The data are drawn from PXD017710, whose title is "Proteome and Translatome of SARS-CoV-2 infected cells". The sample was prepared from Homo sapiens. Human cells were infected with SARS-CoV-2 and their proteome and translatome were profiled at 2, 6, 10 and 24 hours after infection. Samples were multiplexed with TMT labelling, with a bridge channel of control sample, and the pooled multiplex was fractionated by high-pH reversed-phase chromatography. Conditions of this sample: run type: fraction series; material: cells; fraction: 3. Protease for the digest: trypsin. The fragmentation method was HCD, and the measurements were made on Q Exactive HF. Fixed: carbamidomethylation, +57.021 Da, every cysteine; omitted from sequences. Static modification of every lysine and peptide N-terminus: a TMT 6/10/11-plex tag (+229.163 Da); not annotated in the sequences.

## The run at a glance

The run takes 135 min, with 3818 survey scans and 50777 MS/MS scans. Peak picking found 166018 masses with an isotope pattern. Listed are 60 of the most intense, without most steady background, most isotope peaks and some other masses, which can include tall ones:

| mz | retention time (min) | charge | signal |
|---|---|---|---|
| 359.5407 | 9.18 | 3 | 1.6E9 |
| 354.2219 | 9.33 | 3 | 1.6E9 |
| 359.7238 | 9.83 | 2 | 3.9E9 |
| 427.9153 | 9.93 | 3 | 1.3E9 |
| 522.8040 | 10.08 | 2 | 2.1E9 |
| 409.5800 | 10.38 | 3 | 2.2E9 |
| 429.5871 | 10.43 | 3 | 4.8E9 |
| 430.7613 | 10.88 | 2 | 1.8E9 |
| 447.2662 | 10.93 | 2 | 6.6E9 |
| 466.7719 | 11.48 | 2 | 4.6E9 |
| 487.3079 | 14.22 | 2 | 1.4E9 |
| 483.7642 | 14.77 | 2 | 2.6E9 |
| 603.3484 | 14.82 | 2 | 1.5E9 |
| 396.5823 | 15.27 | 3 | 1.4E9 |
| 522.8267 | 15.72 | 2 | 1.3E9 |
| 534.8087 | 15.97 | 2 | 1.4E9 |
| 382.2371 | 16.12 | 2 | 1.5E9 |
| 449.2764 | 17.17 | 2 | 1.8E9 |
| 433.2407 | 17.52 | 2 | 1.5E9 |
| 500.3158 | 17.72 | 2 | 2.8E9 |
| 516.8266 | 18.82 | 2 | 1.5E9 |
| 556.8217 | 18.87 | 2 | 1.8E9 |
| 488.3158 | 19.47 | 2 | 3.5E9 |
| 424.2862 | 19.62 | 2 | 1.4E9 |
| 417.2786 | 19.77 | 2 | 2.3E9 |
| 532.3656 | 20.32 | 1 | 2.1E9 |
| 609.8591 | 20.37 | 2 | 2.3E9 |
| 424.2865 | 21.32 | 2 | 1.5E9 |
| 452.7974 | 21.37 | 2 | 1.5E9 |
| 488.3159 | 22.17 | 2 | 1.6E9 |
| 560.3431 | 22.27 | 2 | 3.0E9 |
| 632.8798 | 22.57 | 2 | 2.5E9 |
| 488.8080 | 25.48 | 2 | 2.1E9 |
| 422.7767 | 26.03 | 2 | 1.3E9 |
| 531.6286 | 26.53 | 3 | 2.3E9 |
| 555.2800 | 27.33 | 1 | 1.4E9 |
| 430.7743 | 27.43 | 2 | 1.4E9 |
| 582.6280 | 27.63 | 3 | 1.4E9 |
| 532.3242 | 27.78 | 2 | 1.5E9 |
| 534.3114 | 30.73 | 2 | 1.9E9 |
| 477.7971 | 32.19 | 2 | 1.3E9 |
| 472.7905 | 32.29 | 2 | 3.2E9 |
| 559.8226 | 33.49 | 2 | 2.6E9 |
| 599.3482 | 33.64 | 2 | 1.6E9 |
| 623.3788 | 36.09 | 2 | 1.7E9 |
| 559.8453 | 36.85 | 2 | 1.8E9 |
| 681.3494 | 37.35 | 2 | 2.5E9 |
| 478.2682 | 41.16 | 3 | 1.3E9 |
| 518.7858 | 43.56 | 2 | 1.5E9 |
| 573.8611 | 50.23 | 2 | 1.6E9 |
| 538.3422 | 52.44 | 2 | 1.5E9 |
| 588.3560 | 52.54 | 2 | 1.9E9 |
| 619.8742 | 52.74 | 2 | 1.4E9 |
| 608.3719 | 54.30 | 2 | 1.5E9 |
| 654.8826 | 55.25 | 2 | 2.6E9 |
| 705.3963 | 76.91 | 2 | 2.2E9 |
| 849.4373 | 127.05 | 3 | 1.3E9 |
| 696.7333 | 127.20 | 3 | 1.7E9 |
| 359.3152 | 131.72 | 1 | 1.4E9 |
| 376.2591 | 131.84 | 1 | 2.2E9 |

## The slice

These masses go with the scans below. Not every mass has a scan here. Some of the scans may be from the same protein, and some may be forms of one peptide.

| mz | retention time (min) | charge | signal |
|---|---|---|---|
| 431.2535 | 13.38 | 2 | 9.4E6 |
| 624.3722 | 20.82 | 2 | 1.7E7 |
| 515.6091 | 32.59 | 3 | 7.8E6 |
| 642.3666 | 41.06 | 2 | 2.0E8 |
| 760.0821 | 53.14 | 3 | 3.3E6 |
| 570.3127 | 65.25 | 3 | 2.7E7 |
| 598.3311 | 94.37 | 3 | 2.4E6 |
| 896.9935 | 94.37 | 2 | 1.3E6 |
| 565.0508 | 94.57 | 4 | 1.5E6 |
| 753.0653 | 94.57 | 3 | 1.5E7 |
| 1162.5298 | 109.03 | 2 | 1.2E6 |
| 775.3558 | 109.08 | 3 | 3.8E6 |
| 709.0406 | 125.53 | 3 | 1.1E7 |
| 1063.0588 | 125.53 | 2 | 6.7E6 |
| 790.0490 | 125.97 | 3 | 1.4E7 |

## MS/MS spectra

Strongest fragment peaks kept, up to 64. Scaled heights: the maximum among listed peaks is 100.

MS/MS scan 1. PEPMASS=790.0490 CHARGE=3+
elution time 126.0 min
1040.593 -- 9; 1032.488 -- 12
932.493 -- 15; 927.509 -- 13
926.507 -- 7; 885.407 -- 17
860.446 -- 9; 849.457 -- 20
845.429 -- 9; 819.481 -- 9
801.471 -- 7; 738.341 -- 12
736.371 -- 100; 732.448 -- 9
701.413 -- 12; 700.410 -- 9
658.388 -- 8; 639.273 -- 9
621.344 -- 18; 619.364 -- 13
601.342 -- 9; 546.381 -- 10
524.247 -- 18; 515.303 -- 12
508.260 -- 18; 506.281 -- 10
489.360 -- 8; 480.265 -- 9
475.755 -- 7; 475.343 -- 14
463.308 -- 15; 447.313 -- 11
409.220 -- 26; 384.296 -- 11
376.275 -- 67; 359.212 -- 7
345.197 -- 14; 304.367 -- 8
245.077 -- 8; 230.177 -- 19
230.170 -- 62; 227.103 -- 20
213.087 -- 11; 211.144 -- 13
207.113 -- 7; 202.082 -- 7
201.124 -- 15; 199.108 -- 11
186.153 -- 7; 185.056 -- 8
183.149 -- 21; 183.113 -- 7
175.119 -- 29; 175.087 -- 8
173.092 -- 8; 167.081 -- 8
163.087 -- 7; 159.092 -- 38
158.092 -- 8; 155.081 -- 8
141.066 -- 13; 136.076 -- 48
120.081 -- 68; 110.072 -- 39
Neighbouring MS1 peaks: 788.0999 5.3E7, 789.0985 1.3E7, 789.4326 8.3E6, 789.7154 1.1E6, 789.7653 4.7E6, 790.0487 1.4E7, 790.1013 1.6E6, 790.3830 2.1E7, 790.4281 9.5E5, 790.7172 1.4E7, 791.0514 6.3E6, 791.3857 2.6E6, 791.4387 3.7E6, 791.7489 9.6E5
Putative peptide: DYLDLTASNNFFVDDYAR
Probability: 0.99
Labelled peaks: y1 at 175.119, y3 at 409.220, y4 at 524.247, y5 at 639.273, y6 at 738.341, y7 at 885.407, y8 at 1032.488, b1 at 345.197, b2 at 508.260, b3 at 621.344, b4 at 736.371, b5 at 849.457, y1-NH3 at 158.092, b6-H2O at 932.493, a2 at 480.265, int(TA-H2O) at 155.081, int(TA) at 173.092, int(SN) at 202.082, imm F at 120.081, imm Y at 136.076, whole tag at 230.170
Probably co-isolated: EFLLSLDDSVDETEAVK [z=3] - y1 at 376.275, y2 at 475.343, b2 at 506.281, y3 at 546.381, b3 at 619.364, b4 at 732.448, b5 at 819.481

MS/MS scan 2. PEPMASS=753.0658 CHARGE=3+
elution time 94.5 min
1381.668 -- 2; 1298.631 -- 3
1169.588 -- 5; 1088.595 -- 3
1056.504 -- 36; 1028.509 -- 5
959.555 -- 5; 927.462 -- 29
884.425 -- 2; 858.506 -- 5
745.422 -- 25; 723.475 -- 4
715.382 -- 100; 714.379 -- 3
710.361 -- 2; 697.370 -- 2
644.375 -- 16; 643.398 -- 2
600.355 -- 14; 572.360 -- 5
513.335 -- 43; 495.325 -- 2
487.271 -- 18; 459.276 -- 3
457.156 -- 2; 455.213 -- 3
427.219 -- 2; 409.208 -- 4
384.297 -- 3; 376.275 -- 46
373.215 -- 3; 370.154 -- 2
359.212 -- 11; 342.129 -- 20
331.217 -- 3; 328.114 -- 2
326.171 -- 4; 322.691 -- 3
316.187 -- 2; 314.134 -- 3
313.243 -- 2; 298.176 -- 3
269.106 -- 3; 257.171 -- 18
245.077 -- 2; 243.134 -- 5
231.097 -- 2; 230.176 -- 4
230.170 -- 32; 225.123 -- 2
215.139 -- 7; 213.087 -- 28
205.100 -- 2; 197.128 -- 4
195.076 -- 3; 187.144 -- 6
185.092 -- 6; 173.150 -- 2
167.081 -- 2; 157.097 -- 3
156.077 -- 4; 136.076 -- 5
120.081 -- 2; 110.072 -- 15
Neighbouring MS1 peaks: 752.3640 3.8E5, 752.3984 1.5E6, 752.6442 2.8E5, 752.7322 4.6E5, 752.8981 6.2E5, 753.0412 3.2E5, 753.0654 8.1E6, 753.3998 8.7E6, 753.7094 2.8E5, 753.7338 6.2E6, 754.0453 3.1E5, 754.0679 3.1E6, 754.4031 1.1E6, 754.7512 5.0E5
Putative peptide: EQLDPDELETITMHK
Probability: 0.99
Labelled peaks: y1 at 376.275, y2 at 513.335, y2 2+ at 257.171, y3 at 644.375, y3 2+ at 322.691, y4 at 745.422, y4 2+ at 373.215, y5 at 858.506, y6 at 959.555, y7 at 1088.595, b1 at 359.212, b2 at 487.271, b3 at 600.355, b4 at 715.382, b6 at 927.462, b7 at 1056.504, b8 at 1169.588, b9 at 1298.631, y2-H2O at 495.325, y10-H2O 2+ at 714.379, b4-H2O at 697.370, b10-H2O at 1381.668, a1 at 331.217, a2 at 459.276, a3 at 572.360, a7 at 1028.509, int(DP-CO) at 185.092, int(TI-CO) at 187.144, int(TI-H2O) at 197.128, int(DP) at 213.087, int(TI) at 215.139, int(EL-H2O) at 225.123, int(ET) at 231.097, int(EL) at 243.134, int(DE) at 245.077, int(MH) at 269.106, int(TIT-H2O) at 298.176, int(TIT) at 316.187, int(LDP) at 326.171, int(DPD) at 328.114, int(PDE) at 342.129, int(TMH) at 370.154, int(PDEL) at 455.213, int(DPDE) at 457.156, imm H at 110.072, whole tag at 230.170

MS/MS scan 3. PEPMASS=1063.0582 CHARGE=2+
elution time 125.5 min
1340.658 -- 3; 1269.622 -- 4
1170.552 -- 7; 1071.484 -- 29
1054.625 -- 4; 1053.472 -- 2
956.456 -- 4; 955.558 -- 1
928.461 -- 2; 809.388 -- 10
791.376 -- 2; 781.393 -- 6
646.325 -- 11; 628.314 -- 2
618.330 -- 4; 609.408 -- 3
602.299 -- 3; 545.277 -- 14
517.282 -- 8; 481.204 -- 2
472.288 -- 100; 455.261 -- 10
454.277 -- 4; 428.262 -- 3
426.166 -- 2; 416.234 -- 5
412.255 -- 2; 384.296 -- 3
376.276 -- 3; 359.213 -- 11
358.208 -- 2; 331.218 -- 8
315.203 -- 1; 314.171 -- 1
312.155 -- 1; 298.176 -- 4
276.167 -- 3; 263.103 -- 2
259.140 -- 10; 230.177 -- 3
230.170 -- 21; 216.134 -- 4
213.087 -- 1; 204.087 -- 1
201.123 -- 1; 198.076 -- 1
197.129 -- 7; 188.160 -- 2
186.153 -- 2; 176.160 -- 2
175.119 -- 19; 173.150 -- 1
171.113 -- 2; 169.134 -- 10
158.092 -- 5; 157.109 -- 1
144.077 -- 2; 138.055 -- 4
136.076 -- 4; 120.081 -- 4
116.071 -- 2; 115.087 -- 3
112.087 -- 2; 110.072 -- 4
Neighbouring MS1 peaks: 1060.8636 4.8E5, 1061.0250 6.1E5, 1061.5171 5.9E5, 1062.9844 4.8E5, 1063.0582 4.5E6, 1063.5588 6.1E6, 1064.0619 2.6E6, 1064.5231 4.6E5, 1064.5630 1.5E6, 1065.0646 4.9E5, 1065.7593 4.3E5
Putative peptide: EGETYFDVVAVVDPVTR
Probability: 0.99
Labelled peaks: y1 at 175.119, y2 at 276.167, y4 at 472.288, y9 at 955.558, y10 at 1054.625, b1 at 359.213, b2 at 416.234, b3 at 545.277, b4 at 646.325, b5 at 809.388, b6 at 956.456, b7 at 1071.484, b8 at 1170.552, b9 at 1269.622, b10 at 1340.658, y1-H2O at 157.109, y1-NH3 at 158.092, y2-NH3 at 259.140, y3-NH3 at 358.208, y4-H2O at 454.277, y4-NH3 at 455.261, b4-H2O at 628.314, b5-H2O at 791.376, b7-H2O at 1053.472, a1 at 331.218, a3 at 517.282, a4 at 618.330, a5 at 781.393, a6 at 928.461, int(PV-CO) at 169.134, int(VA) at 171.113, int(PV) at 197.129, int(VT) at 201.123, int(DP) at 213.087, int(FD) at 263.103, int(PVT) at 298.176, int(VDP) at 312.155, int(DVV) at 314.171, int(YFD) at 426.166, imm R-NH3 at 112.087, imm F at 120.081, imm Y at 136.076, whole tag at 230.170

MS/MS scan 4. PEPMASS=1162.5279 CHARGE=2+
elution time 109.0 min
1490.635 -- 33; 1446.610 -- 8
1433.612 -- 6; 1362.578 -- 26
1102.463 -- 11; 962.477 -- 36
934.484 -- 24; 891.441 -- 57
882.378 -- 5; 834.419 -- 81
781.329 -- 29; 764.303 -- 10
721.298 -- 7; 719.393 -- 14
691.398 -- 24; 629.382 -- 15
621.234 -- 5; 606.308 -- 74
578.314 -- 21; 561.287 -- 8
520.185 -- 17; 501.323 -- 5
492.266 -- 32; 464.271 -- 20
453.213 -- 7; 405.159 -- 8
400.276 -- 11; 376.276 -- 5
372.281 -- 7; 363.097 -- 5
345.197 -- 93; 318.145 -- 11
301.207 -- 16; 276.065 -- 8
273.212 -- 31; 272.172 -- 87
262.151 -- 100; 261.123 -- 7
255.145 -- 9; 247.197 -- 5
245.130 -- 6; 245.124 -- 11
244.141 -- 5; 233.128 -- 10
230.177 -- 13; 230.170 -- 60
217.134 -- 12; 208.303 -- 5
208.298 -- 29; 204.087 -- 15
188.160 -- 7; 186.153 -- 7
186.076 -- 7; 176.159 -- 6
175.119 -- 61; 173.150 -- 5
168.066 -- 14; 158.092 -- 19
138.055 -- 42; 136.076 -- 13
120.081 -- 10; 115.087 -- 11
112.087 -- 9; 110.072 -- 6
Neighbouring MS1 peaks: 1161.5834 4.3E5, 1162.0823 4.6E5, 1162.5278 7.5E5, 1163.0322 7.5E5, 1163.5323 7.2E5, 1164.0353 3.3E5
Putative peptide: DFNLDGAPYGYTPFCDSR
Probability: 0.99
Labelled peaks: y1 at 175.119, y2 at 262.151, y6 at 781.329, y7 at 882.378, y9 at 1102.463, y11 at 1362.578, y12 at 1433.612, y13 at 1490.635, b1 at 345.197, b2 at 492.266, b3 at 606.308, b4 at 719.393, b5 at 834.419, b6 at 891.441, b7 at 962.477, y1-NH3 at 158.092, y2-H2O at 244.141, y2-NH3 at 245.124, y4-NH3 at 520.185, y6-NH3 at 764.303, a2 at 464.271, a3 at 578.314, a4 at 691.398, a7 at 934.484, int(PF-CO) at 217.134, int(PY-CO) at 233.128, int(PF) at 245.130, int(PY) at 261.123, int(CD) at 276.065, int(PYG) at 318.145, int(CDS) at 363.097, int(PFC) at 405.159, imm R-NH3 at 112.087, imm F at 120.081, imm Y at 136.076, whole tag at 230.170

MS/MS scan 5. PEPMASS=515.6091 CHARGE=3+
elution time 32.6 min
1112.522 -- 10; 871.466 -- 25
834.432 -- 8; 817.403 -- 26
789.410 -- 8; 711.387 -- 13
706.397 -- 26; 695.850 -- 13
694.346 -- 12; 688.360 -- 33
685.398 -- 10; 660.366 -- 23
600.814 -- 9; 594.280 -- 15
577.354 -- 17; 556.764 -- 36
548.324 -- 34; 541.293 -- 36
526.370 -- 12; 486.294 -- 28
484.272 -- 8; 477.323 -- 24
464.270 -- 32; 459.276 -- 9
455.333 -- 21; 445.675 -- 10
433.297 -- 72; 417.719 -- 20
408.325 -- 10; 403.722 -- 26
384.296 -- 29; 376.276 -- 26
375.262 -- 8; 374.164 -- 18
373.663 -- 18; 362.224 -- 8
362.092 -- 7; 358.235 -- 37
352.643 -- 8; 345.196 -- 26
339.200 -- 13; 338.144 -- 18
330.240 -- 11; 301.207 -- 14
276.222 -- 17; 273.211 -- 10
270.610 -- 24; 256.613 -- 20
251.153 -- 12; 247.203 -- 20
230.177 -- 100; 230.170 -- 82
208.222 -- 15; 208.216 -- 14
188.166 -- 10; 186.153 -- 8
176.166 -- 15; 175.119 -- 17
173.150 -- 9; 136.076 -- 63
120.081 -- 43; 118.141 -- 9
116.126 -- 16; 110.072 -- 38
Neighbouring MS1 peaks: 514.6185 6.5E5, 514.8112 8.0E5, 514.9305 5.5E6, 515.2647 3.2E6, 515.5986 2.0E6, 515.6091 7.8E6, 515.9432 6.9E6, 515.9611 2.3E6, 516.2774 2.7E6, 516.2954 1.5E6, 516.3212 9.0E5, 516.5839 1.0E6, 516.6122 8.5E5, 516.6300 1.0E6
Putative peptide: DRGFEYDGK
Probability: 0.99
Labelled peaks: y1 at 376.276, y2 at 433.297, y3 at 548.324, y4 at 711.387, y8 2+ at 600.814, b1 at 345.196, b2 2+ at 251.153, b5 at 834.432, b5 2+ at 417.719, b7 at 1112.522, b7 2+ at 556.764, b2-NH3 at 484.272, b3-NH3 at 541.293, b4-NH3 at 688.360, b5-NH3 at 817.403, imm F at 120.081, imm Y at 136.076, whole tag at 230.170

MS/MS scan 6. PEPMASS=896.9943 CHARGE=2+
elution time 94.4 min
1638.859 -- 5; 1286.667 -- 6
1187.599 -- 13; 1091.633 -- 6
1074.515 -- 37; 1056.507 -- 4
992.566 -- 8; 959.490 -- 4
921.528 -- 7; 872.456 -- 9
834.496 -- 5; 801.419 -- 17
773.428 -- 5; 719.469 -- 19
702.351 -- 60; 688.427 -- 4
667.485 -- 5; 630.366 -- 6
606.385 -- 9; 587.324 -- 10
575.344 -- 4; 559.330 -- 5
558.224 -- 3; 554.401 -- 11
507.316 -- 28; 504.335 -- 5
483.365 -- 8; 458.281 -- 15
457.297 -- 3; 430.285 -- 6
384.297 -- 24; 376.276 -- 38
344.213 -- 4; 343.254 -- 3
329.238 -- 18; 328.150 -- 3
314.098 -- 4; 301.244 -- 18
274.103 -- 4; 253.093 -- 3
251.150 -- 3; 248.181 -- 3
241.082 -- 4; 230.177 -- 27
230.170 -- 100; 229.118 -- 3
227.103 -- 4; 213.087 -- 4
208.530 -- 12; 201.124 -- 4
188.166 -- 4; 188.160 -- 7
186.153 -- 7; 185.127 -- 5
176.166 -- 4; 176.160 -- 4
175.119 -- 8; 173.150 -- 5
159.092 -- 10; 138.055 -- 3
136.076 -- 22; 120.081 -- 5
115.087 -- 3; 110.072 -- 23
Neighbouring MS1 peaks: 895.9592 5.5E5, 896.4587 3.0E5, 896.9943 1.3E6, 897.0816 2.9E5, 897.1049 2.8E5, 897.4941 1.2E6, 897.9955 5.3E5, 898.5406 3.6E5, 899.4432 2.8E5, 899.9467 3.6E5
Putative peptide: VEEDVASDLVMK
Probability: 0.99
Labelled peaks: y1 at 376.276, y2 at 507.316, y3 at 606.385, y4 at 719.469, y5 at 834.496, y6 at 921.528, y7 at 992.566, y8 at 1091.633, b1 at 329.238, b2 at 458.281, b3 at 587.324, b4 at 702.351, b5 at 801.419, b6 at 872.456, b7 at 959.490, b8 at 1074.515, b9 at 1187.599, b10 at 1286.667, b8-H2O at 1056.507, a1 at 301.244, a2 at 430.285, a3 at 559.330, a5 at 773.428, int(DL-CO) at 201.124, int(DL) at 229.118, int(ASD) at 274.103, whole tag at 230.170

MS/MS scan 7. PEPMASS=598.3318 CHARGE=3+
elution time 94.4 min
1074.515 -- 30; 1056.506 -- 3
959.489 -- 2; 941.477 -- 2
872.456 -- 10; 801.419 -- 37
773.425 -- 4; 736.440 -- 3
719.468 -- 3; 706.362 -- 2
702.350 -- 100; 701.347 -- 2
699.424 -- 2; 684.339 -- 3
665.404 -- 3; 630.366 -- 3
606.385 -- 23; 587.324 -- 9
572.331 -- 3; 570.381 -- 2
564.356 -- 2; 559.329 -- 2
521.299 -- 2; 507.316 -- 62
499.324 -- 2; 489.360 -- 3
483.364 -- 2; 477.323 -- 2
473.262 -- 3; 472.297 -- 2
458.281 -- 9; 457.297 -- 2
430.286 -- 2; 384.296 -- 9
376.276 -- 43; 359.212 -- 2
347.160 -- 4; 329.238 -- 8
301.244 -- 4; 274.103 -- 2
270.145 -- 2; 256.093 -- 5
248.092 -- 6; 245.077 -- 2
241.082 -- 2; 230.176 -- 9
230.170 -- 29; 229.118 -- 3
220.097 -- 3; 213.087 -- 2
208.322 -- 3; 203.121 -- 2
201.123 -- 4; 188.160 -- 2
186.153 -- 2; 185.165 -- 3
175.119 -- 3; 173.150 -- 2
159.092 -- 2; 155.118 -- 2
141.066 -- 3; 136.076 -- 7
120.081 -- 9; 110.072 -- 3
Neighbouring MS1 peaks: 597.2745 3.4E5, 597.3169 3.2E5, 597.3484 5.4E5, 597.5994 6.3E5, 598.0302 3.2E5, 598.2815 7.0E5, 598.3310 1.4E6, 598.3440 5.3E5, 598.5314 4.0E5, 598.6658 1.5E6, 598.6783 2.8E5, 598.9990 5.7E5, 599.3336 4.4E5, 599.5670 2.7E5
The same neutral mass as scan 6, at another charge and at about the same time. Shared peaks include scan 6's b5, b6, b7, b8, y1, y2, y3 and y4.
Putative peptide: VEEDVASDLVMK
Probability: 0.99
Labelled peaks: y1 at 376.276, y2 at 507.316, y3 at 606.385, y4 at 719.468, b1 at 329.238, b2 at 458.281, b3 at 587.324, b4 at 702.350, b5 at 801.419, b6 at 872.456, b7 at 959.489, b8 at 1074.515, b4-H2O at 684.339, b7-H2O at 941.477, b8-H2O at 1056.506, a1 at 301.244, a2 at 430.286, a3 at 559.329, a5 at 773.425, int(DL-CO) at 201.123, int(DL) at 229.118, int(ED) at 245.077, int(ASD-H2O) at 256.093, int(ASD) at 274.103, whole tag at 230.170

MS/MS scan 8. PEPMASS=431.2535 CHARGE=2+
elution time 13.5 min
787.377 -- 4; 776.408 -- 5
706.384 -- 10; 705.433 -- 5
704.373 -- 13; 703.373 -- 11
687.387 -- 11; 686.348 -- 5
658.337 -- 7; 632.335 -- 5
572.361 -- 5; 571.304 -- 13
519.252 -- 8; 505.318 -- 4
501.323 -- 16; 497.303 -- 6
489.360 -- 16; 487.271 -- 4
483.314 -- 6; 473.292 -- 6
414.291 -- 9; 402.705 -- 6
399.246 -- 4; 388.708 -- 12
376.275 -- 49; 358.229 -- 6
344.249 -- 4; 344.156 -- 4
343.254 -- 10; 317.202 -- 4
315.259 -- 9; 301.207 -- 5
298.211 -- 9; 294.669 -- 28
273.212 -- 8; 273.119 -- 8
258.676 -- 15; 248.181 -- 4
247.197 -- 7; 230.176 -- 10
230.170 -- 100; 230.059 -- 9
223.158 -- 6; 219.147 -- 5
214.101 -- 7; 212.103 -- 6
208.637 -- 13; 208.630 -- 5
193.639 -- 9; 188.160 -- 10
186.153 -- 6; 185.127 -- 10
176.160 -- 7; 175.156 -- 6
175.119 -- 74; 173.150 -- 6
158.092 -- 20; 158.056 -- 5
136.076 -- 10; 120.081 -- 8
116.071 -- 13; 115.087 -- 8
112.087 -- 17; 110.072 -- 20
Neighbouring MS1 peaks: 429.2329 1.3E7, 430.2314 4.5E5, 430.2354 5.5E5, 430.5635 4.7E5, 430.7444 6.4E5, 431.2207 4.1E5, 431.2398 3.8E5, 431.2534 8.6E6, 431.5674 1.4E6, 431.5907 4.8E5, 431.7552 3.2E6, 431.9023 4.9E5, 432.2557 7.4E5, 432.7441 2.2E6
Putative peptide: no reliable match

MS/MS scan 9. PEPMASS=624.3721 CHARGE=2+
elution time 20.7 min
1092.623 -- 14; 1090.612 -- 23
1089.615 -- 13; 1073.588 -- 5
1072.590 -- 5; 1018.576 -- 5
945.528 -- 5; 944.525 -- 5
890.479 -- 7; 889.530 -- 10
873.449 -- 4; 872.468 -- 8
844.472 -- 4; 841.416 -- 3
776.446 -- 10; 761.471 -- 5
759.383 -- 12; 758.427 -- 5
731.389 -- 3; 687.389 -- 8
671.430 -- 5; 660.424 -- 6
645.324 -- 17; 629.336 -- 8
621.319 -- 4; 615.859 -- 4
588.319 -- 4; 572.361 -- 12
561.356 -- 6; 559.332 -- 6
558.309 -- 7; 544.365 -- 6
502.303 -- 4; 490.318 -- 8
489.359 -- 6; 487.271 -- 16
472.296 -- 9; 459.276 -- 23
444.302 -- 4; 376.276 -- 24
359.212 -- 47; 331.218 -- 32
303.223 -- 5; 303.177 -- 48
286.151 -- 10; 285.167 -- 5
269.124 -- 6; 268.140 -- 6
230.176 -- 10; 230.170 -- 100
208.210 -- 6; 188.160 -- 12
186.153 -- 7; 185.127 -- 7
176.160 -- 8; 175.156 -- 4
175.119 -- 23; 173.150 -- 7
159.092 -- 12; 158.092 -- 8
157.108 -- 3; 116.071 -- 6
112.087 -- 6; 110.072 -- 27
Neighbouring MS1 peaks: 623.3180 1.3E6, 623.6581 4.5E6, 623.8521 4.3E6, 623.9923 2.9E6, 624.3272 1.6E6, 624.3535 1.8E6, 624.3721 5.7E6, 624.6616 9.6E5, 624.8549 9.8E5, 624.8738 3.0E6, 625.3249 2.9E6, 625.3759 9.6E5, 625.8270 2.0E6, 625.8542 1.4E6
Putative peptide: EISQANK
Probability: 0.85
Labelled peaks: y1 at 376.276, y2 at 490.318, y3 at 561.356, y5 at 776.446, y6 at 889.530, b1 at 359.212, b2 at 472.296, b3 at 559.332, b4 at 687.389, b5 at 758.427, b6 at 872.468, a1 at 331.218, a2 at 444.302, a6 at 844.472, parent-NH3 2+ at 615.859, whole tag at 230.170

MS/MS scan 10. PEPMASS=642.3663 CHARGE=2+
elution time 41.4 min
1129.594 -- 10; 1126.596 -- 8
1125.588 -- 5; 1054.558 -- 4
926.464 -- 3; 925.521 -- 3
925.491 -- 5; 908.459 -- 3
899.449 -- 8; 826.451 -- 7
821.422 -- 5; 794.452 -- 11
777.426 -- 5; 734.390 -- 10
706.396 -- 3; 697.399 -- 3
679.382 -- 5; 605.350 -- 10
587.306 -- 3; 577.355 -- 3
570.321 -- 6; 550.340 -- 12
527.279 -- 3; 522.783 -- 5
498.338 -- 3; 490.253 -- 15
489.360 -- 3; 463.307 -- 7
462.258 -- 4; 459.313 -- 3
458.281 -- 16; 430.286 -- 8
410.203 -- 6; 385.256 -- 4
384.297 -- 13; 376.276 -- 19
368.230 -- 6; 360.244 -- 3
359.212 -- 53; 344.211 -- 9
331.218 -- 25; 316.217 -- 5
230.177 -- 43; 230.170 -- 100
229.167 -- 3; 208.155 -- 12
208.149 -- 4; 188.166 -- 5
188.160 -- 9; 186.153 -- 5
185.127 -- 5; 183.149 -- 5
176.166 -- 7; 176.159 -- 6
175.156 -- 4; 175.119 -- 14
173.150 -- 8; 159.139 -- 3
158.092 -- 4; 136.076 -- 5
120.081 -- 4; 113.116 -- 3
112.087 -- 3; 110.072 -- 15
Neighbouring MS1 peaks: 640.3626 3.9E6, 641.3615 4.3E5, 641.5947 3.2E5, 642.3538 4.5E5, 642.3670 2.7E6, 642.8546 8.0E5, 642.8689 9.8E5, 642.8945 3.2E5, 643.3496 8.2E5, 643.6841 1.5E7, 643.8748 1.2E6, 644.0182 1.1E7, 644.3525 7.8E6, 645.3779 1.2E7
Putative peptide: EVFESSK
Probability: 0.99
Labelled peaks: y1 at 376.276, y2 at 463.307, y3 at 550.340, y4 at 679.382, y5 at 826.451, y6 at 925.521, b1 at 359.212, b2 at 458.281, b3 at 605.350, b4 at 734.390, b5 at 821.422, b6 at 908.459, a1 at 331.218, a2 at 430.286, a3 at 577.355, a4 at 706.396, imm F at 120.081, whole tag at 230.170

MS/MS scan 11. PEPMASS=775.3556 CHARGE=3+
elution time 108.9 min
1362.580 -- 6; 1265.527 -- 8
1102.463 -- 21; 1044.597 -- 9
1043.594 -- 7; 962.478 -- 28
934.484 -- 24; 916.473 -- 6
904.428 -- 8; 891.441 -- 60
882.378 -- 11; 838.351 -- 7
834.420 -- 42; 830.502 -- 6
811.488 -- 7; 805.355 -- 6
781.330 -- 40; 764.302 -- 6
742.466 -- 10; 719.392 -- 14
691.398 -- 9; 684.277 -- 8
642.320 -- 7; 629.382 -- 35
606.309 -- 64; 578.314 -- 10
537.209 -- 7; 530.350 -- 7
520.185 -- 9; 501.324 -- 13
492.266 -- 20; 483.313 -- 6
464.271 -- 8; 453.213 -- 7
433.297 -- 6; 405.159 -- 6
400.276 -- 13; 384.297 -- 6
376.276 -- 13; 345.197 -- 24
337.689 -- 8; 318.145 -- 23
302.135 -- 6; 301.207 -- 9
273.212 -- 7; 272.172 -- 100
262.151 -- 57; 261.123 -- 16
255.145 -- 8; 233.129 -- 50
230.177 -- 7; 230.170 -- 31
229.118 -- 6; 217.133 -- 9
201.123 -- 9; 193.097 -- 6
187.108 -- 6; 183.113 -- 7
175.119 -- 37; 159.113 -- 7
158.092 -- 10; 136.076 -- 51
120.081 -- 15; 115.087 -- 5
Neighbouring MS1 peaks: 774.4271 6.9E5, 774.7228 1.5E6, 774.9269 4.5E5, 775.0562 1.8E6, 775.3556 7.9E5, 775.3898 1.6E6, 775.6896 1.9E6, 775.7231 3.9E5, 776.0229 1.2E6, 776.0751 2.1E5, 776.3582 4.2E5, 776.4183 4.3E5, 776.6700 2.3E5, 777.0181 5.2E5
Same neutral mass as scan 4, in a different charge state and at about the same time. Shared peaks include that scan's b6, b7, y1, y2, y6, y7, y9 and y11.
Putative peptide: DFNLDGAPYGYTPFCDSR
Probability: 0.99
Labelled peaks: y1 at 175.119, y2 at 262.151, y4 at 537.209, y5 at 684.277, y6 at 781.330, y7 at 882.378, y9 at 1102.463, y10 at 1265.527, y11 at 1362.580, b1 at 345.197, b2 at 492.266, b3 at 606.309, b4 at 719.392, b5 at 834.420, b6 at 891.441, b7 at 962.478, y1-NH3 at 158.092, y4-NH3 at 520.185, y6-NH3 at 764.302, a2 at 464.271, a3 at 578.314, a4 at 691.398, a7 at 934.484, int(LD-CO) at 201.123, int(LD) at 229.118, int(PY-CO) at 233.129, int(PY) at 261.123, int(PYG) at 318.145, int(PFC) at 405.159, imm F at 120.081, imm Y at 136.076, whole tag at 230.170

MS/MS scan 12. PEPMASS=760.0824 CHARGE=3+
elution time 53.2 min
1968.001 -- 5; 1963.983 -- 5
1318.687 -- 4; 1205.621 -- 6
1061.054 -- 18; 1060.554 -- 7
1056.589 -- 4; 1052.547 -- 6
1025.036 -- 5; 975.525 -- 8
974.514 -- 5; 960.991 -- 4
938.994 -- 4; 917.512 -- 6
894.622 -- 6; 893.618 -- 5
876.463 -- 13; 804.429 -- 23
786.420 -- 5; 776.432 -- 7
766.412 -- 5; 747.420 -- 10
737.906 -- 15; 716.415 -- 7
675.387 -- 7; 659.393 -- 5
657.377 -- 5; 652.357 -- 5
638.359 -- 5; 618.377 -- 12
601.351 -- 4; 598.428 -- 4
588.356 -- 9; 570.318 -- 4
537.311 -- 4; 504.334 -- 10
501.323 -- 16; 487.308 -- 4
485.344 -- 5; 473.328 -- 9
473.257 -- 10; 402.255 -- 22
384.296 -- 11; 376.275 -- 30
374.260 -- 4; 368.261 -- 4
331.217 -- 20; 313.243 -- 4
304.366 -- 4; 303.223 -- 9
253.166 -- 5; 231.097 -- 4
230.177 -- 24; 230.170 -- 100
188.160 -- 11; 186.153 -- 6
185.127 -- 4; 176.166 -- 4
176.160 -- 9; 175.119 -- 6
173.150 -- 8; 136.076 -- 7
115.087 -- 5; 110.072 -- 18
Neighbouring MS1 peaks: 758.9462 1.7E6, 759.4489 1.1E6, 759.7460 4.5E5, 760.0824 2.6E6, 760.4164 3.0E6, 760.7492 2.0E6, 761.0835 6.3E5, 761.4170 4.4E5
Putative peptide: TAVSSELRTEVEENQK
Probability: 0.99
Labelled peaks: y1 at 376.275, y2 at 504.334, y3 at 618.377, y4 at 747.420, y5 at 876.463, y6 at 975.525, y8 at 1205.621, y10 2+ at 737.906, y14 2+ at 938.994, y15 2+ at 974.514, b1 at 331.217, b2 at 402.255, b3 at 501.323, b4 at 588.356, b5 at 675.387, b6 at 804.429, b7 at 917.512, b8 2+ at 537.311, b10 2+ at 652.357, b12 2+ at 766.412, y2-NH3 at 487.308, y3-NH3 at 601.351, b5-H2O at 657.377, b6-H2O at 786.420, b8-NH3 at 1056.589, a1 at 303.223, a2 at 374.260, a3 at 473.328, a6 at 776.432, int(TE) at 231.097, whole tag at 230.170

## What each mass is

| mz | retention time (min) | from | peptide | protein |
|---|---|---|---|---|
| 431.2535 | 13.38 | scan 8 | no label | - |
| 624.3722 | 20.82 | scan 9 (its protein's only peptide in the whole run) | EISQANK | C1GALT1 (rests on one peptide) |
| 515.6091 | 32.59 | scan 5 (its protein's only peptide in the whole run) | DRGFEYDGK | NLN (rests on one peptide) |
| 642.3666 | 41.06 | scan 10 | EVFESSK | UGGT1 |
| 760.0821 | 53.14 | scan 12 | TAVSSELRTEVEENQK | UGGT1 |
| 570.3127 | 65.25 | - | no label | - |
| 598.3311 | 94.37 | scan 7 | VEEDVASDLVMK | UGGT1 |
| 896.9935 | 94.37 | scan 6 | VEEDVASDLVMK | UGGT1 |
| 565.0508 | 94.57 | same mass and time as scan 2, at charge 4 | EQLDPDELETITMHK | UGGT1 |
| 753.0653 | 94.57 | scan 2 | EQLDPDELETITMHK | UGGT1 |
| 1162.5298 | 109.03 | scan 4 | DFNLDGAPYGYTPFCDSR | UGGT1 |
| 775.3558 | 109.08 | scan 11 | DFNLDGAPYGYTPFCDSR | UGGT1 |
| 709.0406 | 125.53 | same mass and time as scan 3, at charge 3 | EGETYFDVVAVVDPVTR | UGGT1 |
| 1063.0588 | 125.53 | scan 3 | EGETYFDVVAVVDPVTR | UGGT1 |
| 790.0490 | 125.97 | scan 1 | DYLDLTASNNFFVDDYAR | UGGT1 |

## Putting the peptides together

- Scans 1, 2, 3, 4, 6, 7, 10, 11 and 12: 7 peptides of UDP-glucose:glycoprotein glucosyltransferase 1 (UGGT1, Q9NYU2). These scans cover residues 363-378, 644-658, 705-722, 863-869, 938-949, 982-998 and 1372-1389 of its 1555 residues.